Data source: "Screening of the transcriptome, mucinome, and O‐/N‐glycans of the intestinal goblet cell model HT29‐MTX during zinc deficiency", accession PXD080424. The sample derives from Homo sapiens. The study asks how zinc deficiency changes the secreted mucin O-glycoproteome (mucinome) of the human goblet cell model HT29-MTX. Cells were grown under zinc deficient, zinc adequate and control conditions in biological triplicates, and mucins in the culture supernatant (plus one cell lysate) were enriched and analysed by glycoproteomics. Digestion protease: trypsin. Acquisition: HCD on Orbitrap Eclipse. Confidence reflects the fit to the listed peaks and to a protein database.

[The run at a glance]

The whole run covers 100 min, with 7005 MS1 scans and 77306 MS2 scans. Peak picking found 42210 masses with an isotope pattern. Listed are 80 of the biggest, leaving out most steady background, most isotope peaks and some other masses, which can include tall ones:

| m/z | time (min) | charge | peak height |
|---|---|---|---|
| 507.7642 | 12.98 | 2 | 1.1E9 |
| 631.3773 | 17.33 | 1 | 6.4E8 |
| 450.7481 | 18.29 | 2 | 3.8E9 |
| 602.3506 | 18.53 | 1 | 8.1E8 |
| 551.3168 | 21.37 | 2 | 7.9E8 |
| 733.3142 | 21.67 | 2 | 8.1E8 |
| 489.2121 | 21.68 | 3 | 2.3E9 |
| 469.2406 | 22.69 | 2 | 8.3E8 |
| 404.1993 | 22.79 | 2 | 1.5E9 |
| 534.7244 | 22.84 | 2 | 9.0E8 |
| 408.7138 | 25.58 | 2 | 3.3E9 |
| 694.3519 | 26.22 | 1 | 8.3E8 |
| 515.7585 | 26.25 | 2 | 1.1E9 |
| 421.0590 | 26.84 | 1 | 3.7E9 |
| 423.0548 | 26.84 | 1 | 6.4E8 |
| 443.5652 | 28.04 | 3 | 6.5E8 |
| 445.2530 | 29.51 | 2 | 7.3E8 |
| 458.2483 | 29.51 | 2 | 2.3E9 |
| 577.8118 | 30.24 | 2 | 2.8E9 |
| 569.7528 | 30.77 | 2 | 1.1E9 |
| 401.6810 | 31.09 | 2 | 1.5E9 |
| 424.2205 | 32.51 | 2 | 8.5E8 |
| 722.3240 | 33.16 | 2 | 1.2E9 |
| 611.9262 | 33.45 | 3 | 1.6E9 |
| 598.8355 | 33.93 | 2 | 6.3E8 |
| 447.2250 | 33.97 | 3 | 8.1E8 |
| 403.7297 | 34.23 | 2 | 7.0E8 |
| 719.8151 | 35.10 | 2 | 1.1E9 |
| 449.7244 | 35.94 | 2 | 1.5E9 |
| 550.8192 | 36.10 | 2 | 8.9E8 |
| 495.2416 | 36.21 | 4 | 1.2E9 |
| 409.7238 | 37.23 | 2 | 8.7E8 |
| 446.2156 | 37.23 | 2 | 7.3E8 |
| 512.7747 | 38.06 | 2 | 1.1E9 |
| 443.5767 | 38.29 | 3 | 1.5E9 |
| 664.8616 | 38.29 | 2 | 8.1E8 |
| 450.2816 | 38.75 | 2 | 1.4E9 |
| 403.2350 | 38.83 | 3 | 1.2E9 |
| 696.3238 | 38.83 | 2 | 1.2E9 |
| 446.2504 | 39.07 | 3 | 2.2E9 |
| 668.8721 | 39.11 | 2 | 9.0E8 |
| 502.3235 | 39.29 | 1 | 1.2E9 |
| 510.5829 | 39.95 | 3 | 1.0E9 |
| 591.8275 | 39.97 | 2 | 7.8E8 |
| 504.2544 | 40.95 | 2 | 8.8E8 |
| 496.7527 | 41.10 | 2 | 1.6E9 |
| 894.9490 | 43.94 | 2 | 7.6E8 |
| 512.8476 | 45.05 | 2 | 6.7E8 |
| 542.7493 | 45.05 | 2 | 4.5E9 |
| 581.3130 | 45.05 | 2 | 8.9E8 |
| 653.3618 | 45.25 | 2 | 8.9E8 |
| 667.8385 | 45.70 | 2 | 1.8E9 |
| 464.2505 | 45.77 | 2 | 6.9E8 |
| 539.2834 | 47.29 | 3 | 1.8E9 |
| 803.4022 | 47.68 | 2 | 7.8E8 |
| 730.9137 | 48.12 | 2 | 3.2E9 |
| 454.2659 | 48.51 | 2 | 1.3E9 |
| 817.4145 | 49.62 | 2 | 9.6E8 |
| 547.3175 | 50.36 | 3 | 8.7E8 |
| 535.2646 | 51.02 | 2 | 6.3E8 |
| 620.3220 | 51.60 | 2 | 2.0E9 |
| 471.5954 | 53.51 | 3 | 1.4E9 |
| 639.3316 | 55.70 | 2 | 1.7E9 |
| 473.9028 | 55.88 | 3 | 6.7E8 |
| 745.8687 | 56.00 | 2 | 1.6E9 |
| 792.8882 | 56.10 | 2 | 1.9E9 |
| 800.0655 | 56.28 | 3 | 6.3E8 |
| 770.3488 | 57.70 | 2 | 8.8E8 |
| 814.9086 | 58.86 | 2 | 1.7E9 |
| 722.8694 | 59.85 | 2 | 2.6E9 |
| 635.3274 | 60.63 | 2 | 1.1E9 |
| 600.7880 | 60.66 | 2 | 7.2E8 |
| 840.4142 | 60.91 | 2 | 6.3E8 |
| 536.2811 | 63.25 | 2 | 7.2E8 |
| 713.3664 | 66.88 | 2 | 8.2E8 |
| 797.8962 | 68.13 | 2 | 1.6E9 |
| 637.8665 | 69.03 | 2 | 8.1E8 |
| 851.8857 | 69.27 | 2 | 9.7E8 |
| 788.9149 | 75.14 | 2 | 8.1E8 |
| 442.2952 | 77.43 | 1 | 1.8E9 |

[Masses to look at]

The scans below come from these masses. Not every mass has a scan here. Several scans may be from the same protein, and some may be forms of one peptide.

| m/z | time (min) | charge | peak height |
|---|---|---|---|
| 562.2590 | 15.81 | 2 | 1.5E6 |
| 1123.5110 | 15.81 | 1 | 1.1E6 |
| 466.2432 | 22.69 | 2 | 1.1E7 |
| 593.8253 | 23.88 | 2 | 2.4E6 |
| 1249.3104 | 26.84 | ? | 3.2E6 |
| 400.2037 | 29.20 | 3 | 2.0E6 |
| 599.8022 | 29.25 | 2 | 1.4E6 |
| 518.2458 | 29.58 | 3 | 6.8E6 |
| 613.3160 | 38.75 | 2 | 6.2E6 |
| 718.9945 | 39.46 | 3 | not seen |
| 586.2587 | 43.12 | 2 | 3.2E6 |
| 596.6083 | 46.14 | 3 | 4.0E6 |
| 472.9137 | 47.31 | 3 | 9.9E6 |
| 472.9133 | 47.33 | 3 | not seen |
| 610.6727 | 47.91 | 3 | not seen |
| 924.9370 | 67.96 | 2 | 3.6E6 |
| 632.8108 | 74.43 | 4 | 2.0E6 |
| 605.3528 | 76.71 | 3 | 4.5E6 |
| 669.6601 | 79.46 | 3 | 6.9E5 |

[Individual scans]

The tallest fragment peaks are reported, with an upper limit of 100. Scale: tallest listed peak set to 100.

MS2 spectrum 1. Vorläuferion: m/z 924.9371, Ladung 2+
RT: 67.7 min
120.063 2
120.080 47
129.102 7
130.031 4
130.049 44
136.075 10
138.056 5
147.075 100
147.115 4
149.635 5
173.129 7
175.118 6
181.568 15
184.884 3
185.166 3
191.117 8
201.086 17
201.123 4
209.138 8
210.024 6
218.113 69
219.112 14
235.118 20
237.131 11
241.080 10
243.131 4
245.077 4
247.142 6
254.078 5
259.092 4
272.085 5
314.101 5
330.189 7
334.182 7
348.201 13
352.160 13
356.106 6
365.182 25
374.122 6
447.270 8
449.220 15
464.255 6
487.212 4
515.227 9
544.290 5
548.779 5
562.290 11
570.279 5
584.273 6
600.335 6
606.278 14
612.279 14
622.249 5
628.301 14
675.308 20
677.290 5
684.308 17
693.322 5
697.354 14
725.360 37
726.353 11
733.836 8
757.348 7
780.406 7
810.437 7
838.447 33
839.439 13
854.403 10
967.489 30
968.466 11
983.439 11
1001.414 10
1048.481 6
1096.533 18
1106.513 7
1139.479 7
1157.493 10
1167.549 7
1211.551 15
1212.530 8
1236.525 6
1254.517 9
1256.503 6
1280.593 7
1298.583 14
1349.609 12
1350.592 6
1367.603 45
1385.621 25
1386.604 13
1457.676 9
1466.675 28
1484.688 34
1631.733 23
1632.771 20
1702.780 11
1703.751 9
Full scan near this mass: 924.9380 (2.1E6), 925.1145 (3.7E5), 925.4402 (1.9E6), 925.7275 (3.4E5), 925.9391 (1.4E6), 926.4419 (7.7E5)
Marked peaks:
ion	m/z
y1 +Q	147.075
y2 +A	218.113
y3 +F	365.182
y4 +V	464.255
b3 +LPH	348.201
b4 +V	447.270
b5 +D	562.290
b6 +Y	725.360
b7 +I	838.447
b8 +E	967.489
b9 +E	1096.533
b9 2+	548.779
b10 +D	1211.551
b10 2+	606.278
b11 +S	1298.583
b12 +S	1385.621
b12 2+	693.322
b13 +V	1484.688
b14 +F	1631.733
b15 +A	1702.780
y1-NH3	130.049
y2-NH3	201.086
y10-H2O	1106.513
b3-H2O	330.189
b5-H2O	544.290
b11-H2O	1280.593
b12-H2O	1367.603
b12-H2O 2+	684.308
b13-H2O	1466.675
b13-H2O 2+	733.836
int. FA-CO	191.117
int. FA	219.112
int. PH	235.118
int. EE-H2O	241.080
int. ED	245.077
int. VF	247.142
int. EE	259.092
int. HVD	352.160
int. HVDY	515.227
int. PHVDY	612.279
imm(F)	120.080
imm(Y)	136.075
Peptide: LPHVDYIEEDSSVFAQ, probability 0.99

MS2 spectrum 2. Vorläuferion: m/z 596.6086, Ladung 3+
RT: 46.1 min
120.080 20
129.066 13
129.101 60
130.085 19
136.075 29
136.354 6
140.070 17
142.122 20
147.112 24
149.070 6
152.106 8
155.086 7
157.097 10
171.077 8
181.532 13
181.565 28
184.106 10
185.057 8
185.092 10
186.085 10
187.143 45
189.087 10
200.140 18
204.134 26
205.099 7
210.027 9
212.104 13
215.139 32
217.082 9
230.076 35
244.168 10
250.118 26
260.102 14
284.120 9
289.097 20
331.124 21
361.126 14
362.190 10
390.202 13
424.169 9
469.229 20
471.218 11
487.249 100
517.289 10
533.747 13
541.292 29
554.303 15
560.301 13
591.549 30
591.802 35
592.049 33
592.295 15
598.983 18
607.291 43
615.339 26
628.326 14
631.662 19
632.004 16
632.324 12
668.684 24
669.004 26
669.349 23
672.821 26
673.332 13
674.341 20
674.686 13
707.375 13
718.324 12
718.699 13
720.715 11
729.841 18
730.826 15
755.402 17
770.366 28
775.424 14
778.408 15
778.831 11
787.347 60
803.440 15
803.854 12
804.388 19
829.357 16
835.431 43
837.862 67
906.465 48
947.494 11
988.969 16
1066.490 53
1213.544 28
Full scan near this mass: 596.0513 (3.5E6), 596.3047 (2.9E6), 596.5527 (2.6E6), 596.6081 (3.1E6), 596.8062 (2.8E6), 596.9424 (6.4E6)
Marked peaks:
ion	m/z
y1 +K	147.112
y2 +G	204.134
y4 +GE	390.202
y5 +P	487.249
y6 +K	615.339
y7 +Y	778.408
y8 +G	835.431
y9 +A	906.465
y10 +C[Carbamidomethyl]	1066.490
y10 2+	533.747
y11 +F	1213.544
y11 2+	607.291
y12 2+ +M	672.821
y13 2+ +N	729.841
y14 2+ +D	787.347
y15 2+ +T	837.862
b2 +IT	215.139
y1-H2O	129.101
y1-NH3	130.085
y14-NH3 2+	778.831
y15-NH3 2+	829.357
a2	187.143
int. AG	129.066
int. TD-CO	189.087
int. TD	217.082
int. DN	230.076
int. C[Carbamidomethyl]AG	289.097
int. TDN	331.124
imm(F)	120.080
imm(Y)	136.075
Peptide: ITDNMFC[Carbamidomethyl]AGYKPGEGK, probability 0.99

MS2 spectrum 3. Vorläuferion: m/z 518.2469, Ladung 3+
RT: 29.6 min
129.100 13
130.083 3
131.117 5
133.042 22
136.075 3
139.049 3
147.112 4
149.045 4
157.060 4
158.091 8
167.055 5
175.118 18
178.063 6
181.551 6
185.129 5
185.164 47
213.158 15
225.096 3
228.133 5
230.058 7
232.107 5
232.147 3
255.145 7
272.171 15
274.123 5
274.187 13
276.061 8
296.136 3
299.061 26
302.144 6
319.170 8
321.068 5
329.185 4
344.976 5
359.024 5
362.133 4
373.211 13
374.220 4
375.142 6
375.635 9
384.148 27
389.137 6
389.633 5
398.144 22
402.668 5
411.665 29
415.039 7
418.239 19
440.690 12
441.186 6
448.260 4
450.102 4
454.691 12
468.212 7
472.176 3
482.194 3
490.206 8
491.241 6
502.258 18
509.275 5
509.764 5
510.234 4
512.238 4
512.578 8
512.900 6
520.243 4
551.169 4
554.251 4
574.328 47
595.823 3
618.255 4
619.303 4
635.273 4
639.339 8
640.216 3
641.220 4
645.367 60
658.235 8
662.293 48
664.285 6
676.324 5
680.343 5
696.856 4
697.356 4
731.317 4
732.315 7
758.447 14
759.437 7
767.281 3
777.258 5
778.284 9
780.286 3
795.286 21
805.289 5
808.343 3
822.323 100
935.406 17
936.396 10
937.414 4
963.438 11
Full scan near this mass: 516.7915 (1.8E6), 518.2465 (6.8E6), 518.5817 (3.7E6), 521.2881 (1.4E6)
Marked peaks:
ion	m/z
y1 +R	175.118
y3 +SG	319.170
y4 +V	418.239
y6 +GV	574.328
y7 +A	645.367
y8 +L	758.447
y9 2+ +H	448.260
y12 2+ +HGT	595.823
y13 2+ +S	639.339
y14 2+ +D	696.856
b2 +C[Carbamidomethyl]D	276.061
b6	658.235
b7 +H	795.286
b7 2+	398.144
b8 2+ +L	454.691
b9 2+ +A	490.206
y1-NH3	158.091
y3-NH3	302.144
b6-H2O	640.216
b7-H2O	777.258
b7-H2O 2+	389.137
a1	133.042
parent-H2O 3+	512.238
parent-NH3 3+	512.578
int. AGV	228.133
int. HGT	296.136
y14 2+ M+1	697.356
Peptide: C[Carbamidomethyl]DSHGTHLAGVVSGR, probability 0.99
Further peaks fit a co-eluting peptide: VLC[Carbamidomethyl]C[Carbamidomethyl]ETPR, 2+, precursor 517.74. Ions: b2 213.158, y2 272.171, y4 502.258, y5 662.293, y6 822.323, y7 935.406

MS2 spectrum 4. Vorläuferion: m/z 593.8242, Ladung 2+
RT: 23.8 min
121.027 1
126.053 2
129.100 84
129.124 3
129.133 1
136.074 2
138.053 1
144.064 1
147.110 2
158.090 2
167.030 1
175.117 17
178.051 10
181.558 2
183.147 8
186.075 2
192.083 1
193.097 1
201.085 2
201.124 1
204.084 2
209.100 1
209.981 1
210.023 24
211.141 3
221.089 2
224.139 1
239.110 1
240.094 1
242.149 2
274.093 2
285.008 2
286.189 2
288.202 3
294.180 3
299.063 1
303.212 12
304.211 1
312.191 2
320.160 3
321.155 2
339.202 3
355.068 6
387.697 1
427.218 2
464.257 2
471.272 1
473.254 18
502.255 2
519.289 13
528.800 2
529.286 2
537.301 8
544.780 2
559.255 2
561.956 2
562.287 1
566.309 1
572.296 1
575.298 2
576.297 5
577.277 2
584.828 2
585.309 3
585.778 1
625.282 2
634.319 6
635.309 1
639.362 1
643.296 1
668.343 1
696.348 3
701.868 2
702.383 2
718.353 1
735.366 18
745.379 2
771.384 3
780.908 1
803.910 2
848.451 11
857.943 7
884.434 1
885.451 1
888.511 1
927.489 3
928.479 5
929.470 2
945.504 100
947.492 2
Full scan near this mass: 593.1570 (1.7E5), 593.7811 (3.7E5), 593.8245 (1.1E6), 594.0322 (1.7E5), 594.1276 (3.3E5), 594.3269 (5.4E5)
Marked peaks:
ion	m/z
y1 +R	175.117
y2 +K	303.212
y4 +SE	519.289
y5 +D	634.319
y6 +T	735.366
y7 +L	848.451
y8 +P	945.504
y8 2+	473.254
y9 2+ +K	537.301
b2 +[Acetyl]-AK	242.149
b3 +P	339.202
b8	884.434
y1-NH3	158.090
y2-NH3	286.189
y4-NH3	502.255
y8-H2O	927.489
y8-NH3	928.479
y8-H2O 2+	464.257
b2-H2O	224.139
parent-H2O 2+	584.828
parent-NH3 2+	585.309
int. PLT-H2O	294.180
int. PLT	312.191
int. PLTD	427.218
int. PLTDSE	643.296
Peptide: [Acetyl]-AKPLTDSEKR, probability 0.99

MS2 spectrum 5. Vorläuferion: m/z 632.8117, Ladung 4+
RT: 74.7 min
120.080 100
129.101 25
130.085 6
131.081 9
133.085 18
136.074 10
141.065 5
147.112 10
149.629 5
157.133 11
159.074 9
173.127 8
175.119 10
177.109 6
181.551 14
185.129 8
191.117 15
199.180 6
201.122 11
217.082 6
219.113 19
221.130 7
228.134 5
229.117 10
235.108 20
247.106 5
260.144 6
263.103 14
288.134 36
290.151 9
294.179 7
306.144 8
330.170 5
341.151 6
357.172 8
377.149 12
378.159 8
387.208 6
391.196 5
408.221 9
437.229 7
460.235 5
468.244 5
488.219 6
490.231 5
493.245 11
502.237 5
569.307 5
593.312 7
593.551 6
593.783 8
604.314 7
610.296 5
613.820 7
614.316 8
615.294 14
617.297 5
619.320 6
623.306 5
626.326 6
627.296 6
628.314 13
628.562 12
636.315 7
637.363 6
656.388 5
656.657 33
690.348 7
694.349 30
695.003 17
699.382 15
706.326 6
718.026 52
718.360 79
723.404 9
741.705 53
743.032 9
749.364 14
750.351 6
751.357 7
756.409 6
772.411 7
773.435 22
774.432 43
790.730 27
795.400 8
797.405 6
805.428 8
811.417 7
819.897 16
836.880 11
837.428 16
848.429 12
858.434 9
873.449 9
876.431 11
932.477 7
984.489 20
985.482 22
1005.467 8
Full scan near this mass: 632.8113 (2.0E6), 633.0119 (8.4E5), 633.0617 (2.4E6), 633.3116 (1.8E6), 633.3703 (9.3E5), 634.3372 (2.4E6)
Marked peaks:
ion	m/z
y1 +K	147.112
y2 +F	294.179
y3 +N	408.221
y6 +DPE	749.364
y7 +V	848.429
y8 +H	985.482
y8 2+	493.245
y10 2+ +KL	613.820
y12 2+ +C[Carbamidomethyl]D	751.357
y13 2+ +H	819.897
y14 2+ +L	876.431
y16 2+ +SE	984.489
y16 3+	656.657
y17 3+ +L	694.349
y18 3+ +A	718.026
y19 3+ +A	741.705
y20 3+ +F	790.730
b2 +GT	159.074
b3 +F	306.144
y1-NH3	130.085
y3-NH3	391.196
y5-NH3	617.297
b2-H2O	141.065
b3-H2O	288.134
a2	131.081
parent-H2O 4+	628.314
parent-NH3 4+	628.562
int. FAA	290.151
int. LSE	330.170
int. PENF	488.219
imm(F)	120.080
y10 2+ M+1	614.316
y18 3+ M+1	718.360
Peptide: GTFAALSELHC[Carbamidomethyl]DKLHVDPENFK, probability 0.99

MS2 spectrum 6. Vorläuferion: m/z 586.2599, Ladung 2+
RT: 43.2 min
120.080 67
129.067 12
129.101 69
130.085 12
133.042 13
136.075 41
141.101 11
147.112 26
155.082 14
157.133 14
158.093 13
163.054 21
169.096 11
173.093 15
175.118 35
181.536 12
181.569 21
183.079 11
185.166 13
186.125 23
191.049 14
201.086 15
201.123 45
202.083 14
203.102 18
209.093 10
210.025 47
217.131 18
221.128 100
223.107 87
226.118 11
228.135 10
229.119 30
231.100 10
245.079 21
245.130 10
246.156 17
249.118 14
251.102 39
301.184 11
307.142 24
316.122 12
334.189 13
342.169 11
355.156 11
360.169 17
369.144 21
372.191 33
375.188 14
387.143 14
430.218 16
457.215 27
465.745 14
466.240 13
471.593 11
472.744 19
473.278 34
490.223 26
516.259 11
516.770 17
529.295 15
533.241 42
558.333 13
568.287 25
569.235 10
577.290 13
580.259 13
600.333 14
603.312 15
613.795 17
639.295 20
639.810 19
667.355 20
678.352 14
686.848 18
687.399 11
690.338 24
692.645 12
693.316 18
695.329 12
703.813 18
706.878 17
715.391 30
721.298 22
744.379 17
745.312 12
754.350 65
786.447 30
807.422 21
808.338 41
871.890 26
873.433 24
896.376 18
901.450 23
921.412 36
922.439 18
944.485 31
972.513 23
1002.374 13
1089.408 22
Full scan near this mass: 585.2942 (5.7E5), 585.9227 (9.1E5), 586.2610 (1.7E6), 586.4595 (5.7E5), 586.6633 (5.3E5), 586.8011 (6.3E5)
Marked peaks:
ion	m/z
y1 +K	147.112
y2 +C[Carbamidomethyl]	307.142
y4 +PE	533.241
y6 +GM	721.298
y7 +S	808.338
y8 +L	921.412
b2 +SY	251.102
y1-H2O	129.101
y1-NH3	130.085
b5-H2O	490.223
a2	223.107
imm(C(cam))	133.042
imm(Y)	136.075
Peptide: SYLSGMPEC[Carbamidomethyl]K, probability 0.99

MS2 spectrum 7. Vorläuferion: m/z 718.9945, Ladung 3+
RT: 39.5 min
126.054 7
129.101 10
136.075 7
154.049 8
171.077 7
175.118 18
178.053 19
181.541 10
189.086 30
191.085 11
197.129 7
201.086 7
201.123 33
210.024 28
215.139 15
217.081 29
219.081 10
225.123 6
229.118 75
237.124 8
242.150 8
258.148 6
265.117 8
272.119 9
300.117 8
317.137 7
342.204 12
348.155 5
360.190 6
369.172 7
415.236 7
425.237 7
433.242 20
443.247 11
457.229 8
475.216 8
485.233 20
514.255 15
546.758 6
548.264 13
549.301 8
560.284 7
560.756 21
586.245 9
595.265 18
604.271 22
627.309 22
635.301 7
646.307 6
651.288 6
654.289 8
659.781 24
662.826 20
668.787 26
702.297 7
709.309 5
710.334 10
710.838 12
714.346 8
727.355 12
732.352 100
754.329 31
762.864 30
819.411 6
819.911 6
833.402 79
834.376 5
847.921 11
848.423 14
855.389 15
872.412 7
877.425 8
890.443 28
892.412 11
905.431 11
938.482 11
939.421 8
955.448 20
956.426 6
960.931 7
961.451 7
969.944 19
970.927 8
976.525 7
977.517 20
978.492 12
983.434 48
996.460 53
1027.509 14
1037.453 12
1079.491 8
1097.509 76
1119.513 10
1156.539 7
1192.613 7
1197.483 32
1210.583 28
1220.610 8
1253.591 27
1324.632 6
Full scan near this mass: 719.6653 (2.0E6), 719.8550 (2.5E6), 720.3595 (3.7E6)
Marked peaks:
ion	m/z
y1 +R	175.118
y4 +TFH	560.284
y8	890.443
y9 +H	1027.509
y9 2+	514.255
y10 +E	1156.539
y11 +P	1253.591
y11 2+	627.309
y12 +A	1324.632
y12 2+	662.826
y13 2+ +E	727.355
y14 2+ +A	762.864
y15 2+ +L	819.411
y16 2+ +G	847.921
y17 2+ +D	905.431
y18 2+ +E	969.944
b2 +SE	217.081
b7	702.297
y18-H2O 2+	960.931
y18-NH3 2+	961.451
a2	189.086
int. GLA	242.150
y15 2+ M+1	819.911
y16 2+ M+1	848.423
Peptide: SEEDGLAEAPEHGTTATFHR, probability 0.99
Further peaks fit a co-eluting peptide: VEITYTPSDGTQK, 2+, precursor 719.86. Ions: b2 229.118, b3 342.204, y4 433.242, b4 443.247, y5 548.264, y6 635.301, y7 732.352, y8 833.402, y9 996.460, y10 1097.509

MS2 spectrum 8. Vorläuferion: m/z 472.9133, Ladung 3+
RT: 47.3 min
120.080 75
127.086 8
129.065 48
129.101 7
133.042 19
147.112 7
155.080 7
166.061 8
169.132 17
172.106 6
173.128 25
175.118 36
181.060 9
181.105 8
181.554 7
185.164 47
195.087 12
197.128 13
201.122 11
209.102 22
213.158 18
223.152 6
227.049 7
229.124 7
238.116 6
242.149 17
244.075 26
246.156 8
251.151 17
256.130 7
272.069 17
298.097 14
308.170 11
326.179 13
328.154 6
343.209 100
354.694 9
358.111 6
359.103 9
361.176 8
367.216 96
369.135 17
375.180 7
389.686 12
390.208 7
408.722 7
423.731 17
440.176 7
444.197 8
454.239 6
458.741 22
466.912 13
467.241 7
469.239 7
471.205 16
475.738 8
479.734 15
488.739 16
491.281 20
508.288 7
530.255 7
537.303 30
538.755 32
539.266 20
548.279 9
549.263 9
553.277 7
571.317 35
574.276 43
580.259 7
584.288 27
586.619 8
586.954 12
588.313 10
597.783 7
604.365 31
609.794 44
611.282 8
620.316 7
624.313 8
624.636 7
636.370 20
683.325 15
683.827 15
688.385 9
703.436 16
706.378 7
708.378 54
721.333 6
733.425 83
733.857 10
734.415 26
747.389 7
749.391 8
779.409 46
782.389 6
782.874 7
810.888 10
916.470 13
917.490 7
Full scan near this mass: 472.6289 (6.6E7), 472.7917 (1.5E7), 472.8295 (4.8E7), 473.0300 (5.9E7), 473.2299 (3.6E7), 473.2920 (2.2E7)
Marked peaks:
ion	m/z
y1 +K	147.112
y8	916.470
y8 2+	458.741
b2 +QI	242.149
y1-H2O	129.101
parent-H2O 3+	466.912
parent-NH3 3+	467.241
imm(C(cam))	133.042
Peptide: QIC[Carbamidomethyl]VVM[Oxidation]LESPPK, probability 0.35
Further peaks fit a co-eluting peptide: QC[Carbamidomethyl]SILHGPTFAAC[Carbamidomethyl]HAHVEPAR, 5+, precursor 472.63. Ions: y1 175.118, y2 246.156, y3 343.209, y5 571.317, y6 708.378, y7 779.409

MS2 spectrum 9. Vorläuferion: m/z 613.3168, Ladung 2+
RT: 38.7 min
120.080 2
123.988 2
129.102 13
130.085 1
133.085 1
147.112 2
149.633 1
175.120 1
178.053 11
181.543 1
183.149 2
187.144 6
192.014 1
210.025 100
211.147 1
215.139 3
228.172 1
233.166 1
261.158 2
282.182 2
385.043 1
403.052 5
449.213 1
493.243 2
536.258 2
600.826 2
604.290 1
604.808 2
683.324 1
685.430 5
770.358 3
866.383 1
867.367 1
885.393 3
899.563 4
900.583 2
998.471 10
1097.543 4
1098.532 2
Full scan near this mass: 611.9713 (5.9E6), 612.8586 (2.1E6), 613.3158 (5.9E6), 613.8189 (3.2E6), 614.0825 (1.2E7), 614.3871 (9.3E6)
Marked peaks:
ion	m/z
y1 +K	147.112
y4 +NGM	449.213
y5 +S	536.258
y6 +F	683.324
y7 +S	770.358
y8 +D	885.393
y9 +L	998.471
y10 +V	1097.543
b2 +KV	228.172
y1-NH3	130.085
y8-H2O	867.367
b2-NH3	211.147
parent-NH3 2+	604.808
imm(F)	120.080
Peptide: KVLDSFSNGMK, probability 0.99

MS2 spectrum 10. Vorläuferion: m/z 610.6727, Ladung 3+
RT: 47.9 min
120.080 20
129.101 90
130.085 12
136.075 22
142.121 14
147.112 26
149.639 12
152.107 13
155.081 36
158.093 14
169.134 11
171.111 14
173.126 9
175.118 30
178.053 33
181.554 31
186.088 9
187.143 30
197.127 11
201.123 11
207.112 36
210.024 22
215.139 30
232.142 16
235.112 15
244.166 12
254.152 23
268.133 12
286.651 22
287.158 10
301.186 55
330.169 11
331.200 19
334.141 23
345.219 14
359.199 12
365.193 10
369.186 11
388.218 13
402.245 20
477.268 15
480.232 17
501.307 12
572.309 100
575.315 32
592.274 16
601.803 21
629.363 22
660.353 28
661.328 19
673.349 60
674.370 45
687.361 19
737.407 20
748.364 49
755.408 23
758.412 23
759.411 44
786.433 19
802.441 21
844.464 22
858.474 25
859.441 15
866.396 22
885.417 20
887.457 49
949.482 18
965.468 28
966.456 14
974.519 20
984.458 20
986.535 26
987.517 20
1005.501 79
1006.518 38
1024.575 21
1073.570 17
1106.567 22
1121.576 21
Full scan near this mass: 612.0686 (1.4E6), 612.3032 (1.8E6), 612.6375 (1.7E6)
Marked peaks:
ion	m/z
y1 +R	175.118
y2 +G	232.142
y4 +AV	402.245
y5 +V	501.307
y6 +Q	629.363
y8 +SQ	844.464
b5	660.353
b6 +V	759.411
b7 +V	858.474
b8 +Q	986.535
b9 +S	1073.570
y1-NH3	158.093
y14-NH3 2+	755.408
imm(F)	120.080
Peptide: RFVQEVVQSQQVAVGR, probability 0.99
Further peaks fit a co-eluting peptide: VKLESPTVSTLTPSSPGK, 3+, precursor 610.01. Ions: y1 147.112, y3 301.186, y4 388.218, y7 673.349, y8 786.433

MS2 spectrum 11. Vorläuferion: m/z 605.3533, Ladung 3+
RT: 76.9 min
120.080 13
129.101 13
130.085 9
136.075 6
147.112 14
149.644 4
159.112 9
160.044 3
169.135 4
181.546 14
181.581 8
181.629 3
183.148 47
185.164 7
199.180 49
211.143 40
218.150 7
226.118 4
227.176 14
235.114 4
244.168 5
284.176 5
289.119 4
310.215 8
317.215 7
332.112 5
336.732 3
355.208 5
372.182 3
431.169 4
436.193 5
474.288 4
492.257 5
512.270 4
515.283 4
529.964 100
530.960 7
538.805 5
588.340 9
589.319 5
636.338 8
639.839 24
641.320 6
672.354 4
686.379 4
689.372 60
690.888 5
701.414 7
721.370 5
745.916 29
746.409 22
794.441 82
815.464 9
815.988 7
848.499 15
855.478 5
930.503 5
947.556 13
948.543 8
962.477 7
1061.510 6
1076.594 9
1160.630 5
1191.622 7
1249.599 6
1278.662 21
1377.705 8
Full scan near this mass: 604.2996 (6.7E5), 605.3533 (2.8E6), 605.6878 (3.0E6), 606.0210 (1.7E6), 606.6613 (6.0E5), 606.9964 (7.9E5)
Marked peaks:
ion	m/z
y1 +K	147.112
y2 +A	218.150
y3 +V	317.215
y3 2+	159.112
y5 +RD	588.340
y7 +FI	848.499
y8 +V	947.556
y8 2+	474.288
y9 +E	1076.594
y9 2+	538.805
y10 +D	1191.622
y11 +S	1278.662
y11 2+	639.839
y12 2+ +V	689.372
y13 2+ +L	745.916
y14 2+ +P	794.441
y14 3+	529.964
b2 +LL	227.176
y1-H2O	129.101
y1-NH3	130.085
b9-H2O	948.543
a2	199.180
int. LP-CO	183.148
int. LP	211.143
int. PLVSD	512.270
imm(F)	120.080
Peptide: LLPLVSDEVFIRDVAK, probability 0.99

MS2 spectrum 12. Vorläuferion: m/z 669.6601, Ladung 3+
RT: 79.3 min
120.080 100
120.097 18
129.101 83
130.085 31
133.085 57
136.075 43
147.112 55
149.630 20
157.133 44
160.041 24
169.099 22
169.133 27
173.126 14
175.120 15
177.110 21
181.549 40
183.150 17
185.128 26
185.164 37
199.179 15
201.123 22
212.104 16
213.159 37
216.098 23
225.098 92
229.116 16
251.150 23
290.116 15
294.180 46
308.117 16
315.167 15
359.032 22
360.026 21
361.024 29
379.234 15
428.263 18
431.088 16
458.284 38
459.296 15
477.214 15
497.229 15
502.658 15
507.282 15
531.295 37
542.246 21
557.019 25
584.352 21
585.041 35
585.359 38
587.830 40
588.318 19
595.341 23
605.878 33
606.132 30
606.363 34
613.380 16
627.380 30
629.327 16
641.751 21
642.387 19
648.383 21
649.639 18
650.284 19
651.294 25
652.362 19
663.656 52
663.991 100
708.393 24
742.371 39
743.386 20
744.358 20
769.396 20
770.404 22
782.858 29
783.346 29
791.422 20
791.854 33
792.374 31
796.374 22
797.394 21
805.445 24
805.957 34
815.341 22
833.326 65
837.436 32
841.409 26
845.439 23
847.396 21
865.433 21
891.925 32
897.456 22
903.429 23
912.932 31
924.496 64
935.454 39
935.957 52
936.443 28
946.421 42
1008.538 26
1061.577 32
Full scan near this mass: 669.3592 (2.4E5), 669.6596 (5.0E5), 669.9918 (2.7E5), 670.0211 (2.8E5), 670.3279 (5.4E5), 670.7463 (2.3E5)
Marked peaks:
ion	m/z
y1 +K	147.112
y2 +F	294.180
y5 +TSL	595.341
y8 +SEI	924.496
y9 +H	1061.577
y9 2+	531.295
y10 2+ +L	587.830
y15 2+	891.925
y16 2+ +S	935.454
b2 +HS	225.098
b7	833.326
b8 +L	946.421
b9 2+ +H	542.246
b11 2+ +SE	650.284
y1-H2O	129.101
y1-NH3	130.085
b11-NH3 2+	641.751
b14-H2O 2+	791.854
parent-H2O 3+	663.656
parent-NH3 3+	663.991
int. SMA	290.116
imm(F)	120.080
imm(Y)	136.075
y16 2+ M+1	935.957
Peptide: HSMAYQDLHSEITSLFK, probability 0.99

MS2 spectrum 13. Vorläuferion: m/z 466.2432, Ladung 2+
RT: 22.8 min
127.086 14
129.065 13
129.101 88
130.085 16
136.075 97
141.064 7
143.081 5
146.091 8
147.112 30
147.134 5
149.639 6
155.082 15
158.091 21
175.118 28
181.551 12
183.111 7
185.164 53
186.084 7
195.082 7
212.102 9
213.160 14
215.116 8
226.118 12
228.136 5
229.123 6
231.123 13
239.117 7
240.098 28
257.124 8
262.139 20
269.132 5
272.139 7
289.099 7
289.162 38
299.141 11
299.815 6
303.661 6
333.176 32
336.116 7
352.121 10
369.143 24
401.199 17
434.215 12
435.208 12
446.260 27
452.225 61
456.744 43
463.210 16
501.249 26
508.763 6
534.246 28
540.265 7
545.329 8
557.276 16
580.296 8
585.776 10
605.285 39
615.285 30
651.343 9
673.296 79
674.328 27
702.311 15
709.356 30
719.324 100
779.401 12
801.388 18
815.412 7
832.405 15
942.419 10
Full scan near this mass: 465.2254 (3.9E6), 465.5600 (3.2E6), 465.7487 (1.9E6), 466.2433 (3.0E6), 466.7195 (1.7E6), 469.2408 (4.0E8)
Marked peaks:
ion	m/z
y1 +R	175.118
y3 +C[Carbamidomethyl]Q	463.210
y4 +A	534.246
y5 +A	605.285
y6 +N	719.324
y7 +L	832.405
b2 +VL	213.160
y1-NH3	158.091
y6-NH3	702.311
a2	185.164
int. NAA	257.124
Peptide: VLNAAC[Carbamidomethyl]QR, probability 0.99

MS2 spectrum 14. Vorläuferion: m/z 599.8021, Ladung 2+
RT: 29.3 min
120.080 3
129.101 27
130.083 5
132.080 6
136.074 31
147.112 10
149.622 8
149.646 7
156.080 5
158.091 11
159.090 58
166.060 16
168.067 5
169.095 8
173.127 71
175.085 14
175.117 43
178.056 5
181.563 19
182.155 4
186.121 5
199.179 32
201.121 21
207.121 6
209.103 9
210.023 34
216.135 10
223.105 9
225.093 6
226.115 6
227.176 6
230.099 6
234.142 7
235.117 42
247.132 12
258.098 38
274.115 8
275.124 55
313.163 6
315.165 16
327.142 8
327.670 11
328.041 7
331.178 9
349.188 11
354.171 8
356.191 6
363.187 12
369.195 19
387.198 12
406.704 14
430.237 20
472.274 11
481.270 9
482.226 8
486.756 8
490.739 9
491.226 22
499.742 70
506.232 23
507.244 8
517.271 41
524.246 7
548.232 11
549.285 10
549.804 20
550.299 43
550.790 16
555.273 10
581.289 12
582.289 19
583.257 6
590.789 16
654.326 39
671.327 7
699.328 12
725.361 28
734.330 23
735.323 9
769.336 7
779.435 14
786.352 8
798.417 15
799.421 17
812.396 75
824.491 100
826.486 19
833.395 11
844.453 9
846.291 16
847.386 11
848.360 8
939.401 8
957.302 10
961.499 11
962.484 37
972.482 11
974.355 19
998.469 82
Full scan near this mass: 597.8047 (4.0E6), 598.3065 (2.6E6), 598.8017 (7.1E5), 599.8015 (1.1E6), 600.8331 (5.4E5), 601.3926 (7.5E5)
Marked peaks:
ion	m/z
y1 +R	175.117
y4 +GPT	430.237
y5 +S	517.271
y6 +H	654.326
y6 2+	327.670
y7 +A	725.361
y7 2+	363.187
y8 +S	812.396
y8 2+	406.704
y9 +W	998.469
y9 2+	499.742
y10 2+ +V	549.285
b2 +TV	201.121
b3 +W	387.198
y1-NH3	158.091
y3-NH3	356.191
y9-H2O 2+	490.739
y9-NH3 2+	491.226
b3-H2O	369.195
a2	173.127
parent-H2O 2+	590.789
imm(W)	159.090
Peptide: TVWSAHSGPTR, probability 0.99

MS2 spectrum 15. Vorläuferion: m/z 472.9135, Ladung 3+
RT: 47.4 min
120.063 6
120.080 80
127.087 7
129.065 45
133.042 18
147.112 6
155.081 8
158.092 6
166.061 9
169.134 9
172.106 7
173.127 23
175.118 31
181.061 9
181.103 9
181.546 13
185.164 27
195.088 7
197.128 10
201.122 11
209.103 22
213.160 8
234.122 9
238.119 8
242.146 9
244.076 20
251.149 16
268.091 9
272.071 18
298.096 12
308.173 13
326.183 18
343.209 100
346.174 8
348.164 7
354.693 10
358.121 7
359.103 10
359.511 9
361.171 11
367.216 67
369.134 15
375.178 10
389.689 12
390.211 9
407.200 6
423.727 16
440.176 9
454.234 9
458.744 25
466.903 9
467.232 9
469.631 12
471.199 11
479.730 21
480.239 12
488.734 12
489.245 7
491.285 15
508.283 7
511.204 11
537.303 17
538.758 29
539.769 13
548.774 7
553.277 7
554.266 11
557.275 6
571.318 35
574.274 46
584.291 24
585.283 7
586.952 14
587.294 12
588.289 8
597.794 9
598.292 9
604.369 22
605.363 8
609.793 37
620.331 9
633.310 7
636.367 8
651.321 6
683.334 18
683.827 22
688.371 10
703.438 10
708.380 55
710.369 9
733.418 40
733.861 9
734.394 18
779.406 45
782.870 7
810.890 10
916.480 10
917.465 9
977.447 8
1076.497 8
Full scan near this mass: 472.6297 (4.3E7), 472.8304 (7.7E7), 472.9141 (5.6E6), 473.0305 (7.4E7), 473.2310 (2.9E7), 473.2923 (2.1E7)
Marked peaks:
ion	m/z
y1 +K	147.112
y8	916.480
y8 2+	458.744
y9 2+ +V	508.283
y10 2+ +C[Carbamidomethyl]	588.289
b2 +QI	242.146
b9	1076.497
parent-H2O 3+	466.903
parent-NH3 3+	467.232
imm(C(cam))	133.042
Peptide: QIC[Carbamidomethyl]VVM[Oxidation]LESPPK, probability 0.40

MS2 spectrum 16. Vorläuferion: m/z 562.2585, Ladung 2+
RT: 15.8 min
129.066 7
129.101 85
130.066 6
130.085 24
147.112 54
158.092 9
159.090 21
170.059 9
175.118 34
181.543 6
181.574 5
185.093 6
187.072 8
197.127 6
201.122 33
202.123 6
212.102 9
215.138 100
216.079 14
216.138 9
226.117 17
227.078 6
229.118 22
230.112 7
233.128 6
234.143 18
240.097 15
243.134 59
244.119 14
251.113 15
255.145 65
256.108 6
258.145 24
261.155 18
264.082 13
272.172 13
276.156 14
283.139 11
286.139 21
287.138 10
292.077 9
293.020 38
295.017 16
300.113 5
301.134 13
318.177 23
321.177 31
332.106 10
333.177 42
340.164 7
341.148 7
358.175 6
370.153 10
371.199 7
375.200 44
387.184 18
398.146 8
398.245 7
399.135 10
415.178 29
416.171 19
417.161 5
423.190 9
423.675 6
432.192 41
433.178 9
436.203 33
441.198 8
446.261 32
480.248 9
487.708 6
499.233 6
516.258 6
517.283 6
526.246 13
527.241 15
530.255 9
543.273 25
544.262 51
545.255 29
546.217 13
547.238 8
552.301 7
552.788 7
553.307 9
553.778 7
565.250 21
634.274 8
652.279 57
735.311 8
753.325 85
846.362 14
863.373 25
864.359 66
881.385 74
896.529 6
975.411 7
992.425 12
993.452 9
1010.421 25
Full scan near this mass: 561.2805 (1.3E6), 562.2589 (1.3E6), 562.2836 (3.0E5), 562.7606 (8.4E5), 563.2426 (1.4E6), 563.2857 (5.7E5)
Marked peaks:
ion	m/z
y1 +K	147.112
y2 +S	234.143
y3 +S	321.177
y4 +D	436.203
y5 +E	565.250
y6 +S	652.279
y7 +T	753.325
y8 +Q	881.385
y8 2+	441.198
y9 +E	1010.421
b2 +LE	243.134
b3 +Q	371.199
y1-H2O	129.101
y1-NH3	130.085
y2-H2O	216.138
y5-H2O	547.238
y6-H2O	634.274
y7-H2O	735.311
y8-H2O	863.373
y8-NH3	864.359
y8-H2O 2+	432.192
y9-H2O	992.425
a2	215.138
int. SED	332.106
Peptide: LEQTSEDSSK, probability 0.99

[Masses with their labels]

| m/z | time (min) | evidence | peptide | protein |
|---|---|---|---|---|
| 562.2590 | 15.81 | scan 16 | LEQTSEDSSK | NT5E |
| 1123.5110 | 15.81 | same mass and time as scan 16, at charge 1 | LEQTSEDSSK | NT5E |
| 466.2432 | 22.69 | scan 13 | VLNAAC[Carbamidomethyl]QR | PCSK9 |
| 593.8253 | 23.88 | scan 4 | [Acetyl]-AKPLTDSEKR | PYGB |
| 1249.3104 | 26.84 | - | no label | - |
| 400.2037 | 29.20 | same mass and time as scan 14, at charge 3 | TVWSAHSGPTR | PCSK9 |
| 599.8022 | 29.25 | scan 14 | TVWSAHSGPTR | PCSK9 |
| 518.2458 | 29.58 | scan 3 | C[Carbamidomethyl]DSHGTHLAGVVSGR | PCSK9 |
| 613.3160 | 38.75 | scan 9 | KVLDSFSNGMK | HBB of Bos taurus (or a close relative), a contaminant |
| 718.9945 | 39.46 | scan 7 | SEEDGLAEAPEHGTTATFHR | PCSK9 |
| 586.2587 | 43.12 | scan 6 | SYLSGMPEC[Carbamidomethyl]K | AP2M1 |
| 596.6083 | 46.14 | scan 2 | ITDNMFC[Carbamidomethyl]AGYKPGEGK | F2 of Bos taurus, a contaminant |
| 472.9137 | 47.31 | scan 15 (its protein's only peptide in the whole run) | QIC[Carbamidomethyl]VVM[Oxidation]LESPPK (only a guess) | PCBP3 (or a close relative), if the peptide is right (rests on one peptide) |
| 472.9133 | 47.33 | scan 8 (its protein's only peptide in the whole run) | QIC[Carbamidomethyl]VVM[Oxidation]LESPPK (only a guess) | PCBP3 (or a close relative), if the peptide is right (rests on one peptide) |
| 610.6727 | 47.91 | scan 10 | RFVQEVVQSQQVAVGR | ARHGEF1 |
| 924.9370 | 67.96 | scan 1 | LPHVDYIEEDSSVFAQ | PCSK9 |
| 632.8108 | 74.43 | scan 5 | GTFAALSELHC[Carbamidomethyl]DKLHVDPENFK | HBB of Bos taurus (or a close relative), a contaminant |
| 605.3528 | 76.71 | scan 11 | LLPLVSDEVFIRDVAK | PYGB |
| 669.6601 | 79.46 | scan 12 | HSMAYQDLHSEITSLFK | MUC13 |

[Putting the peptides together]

- Scans 1, 3, 7, 13 and 14: 5 peptides of Proprotein convertase subtilisin/kexin type 9 (PCSK9, Q8NBP7). These scans cover residues 47-66, 137-152, 223-237, 296-303 and 459-469 of its 692 residues.
- Scans 4 and 11: 2 peptides of Glycogen phosphorylase, brain form (PYGB, P11216). These scans cover residues 2-11 and 522-537 of its 843 residues.
- Scans 5 and 9: 2 peptides of Hemoglobin subunit beta (HBB, P02070, Bos taurus), a common contaminant. These scans cover residues 65-75 and 82-103 of its 145 residues.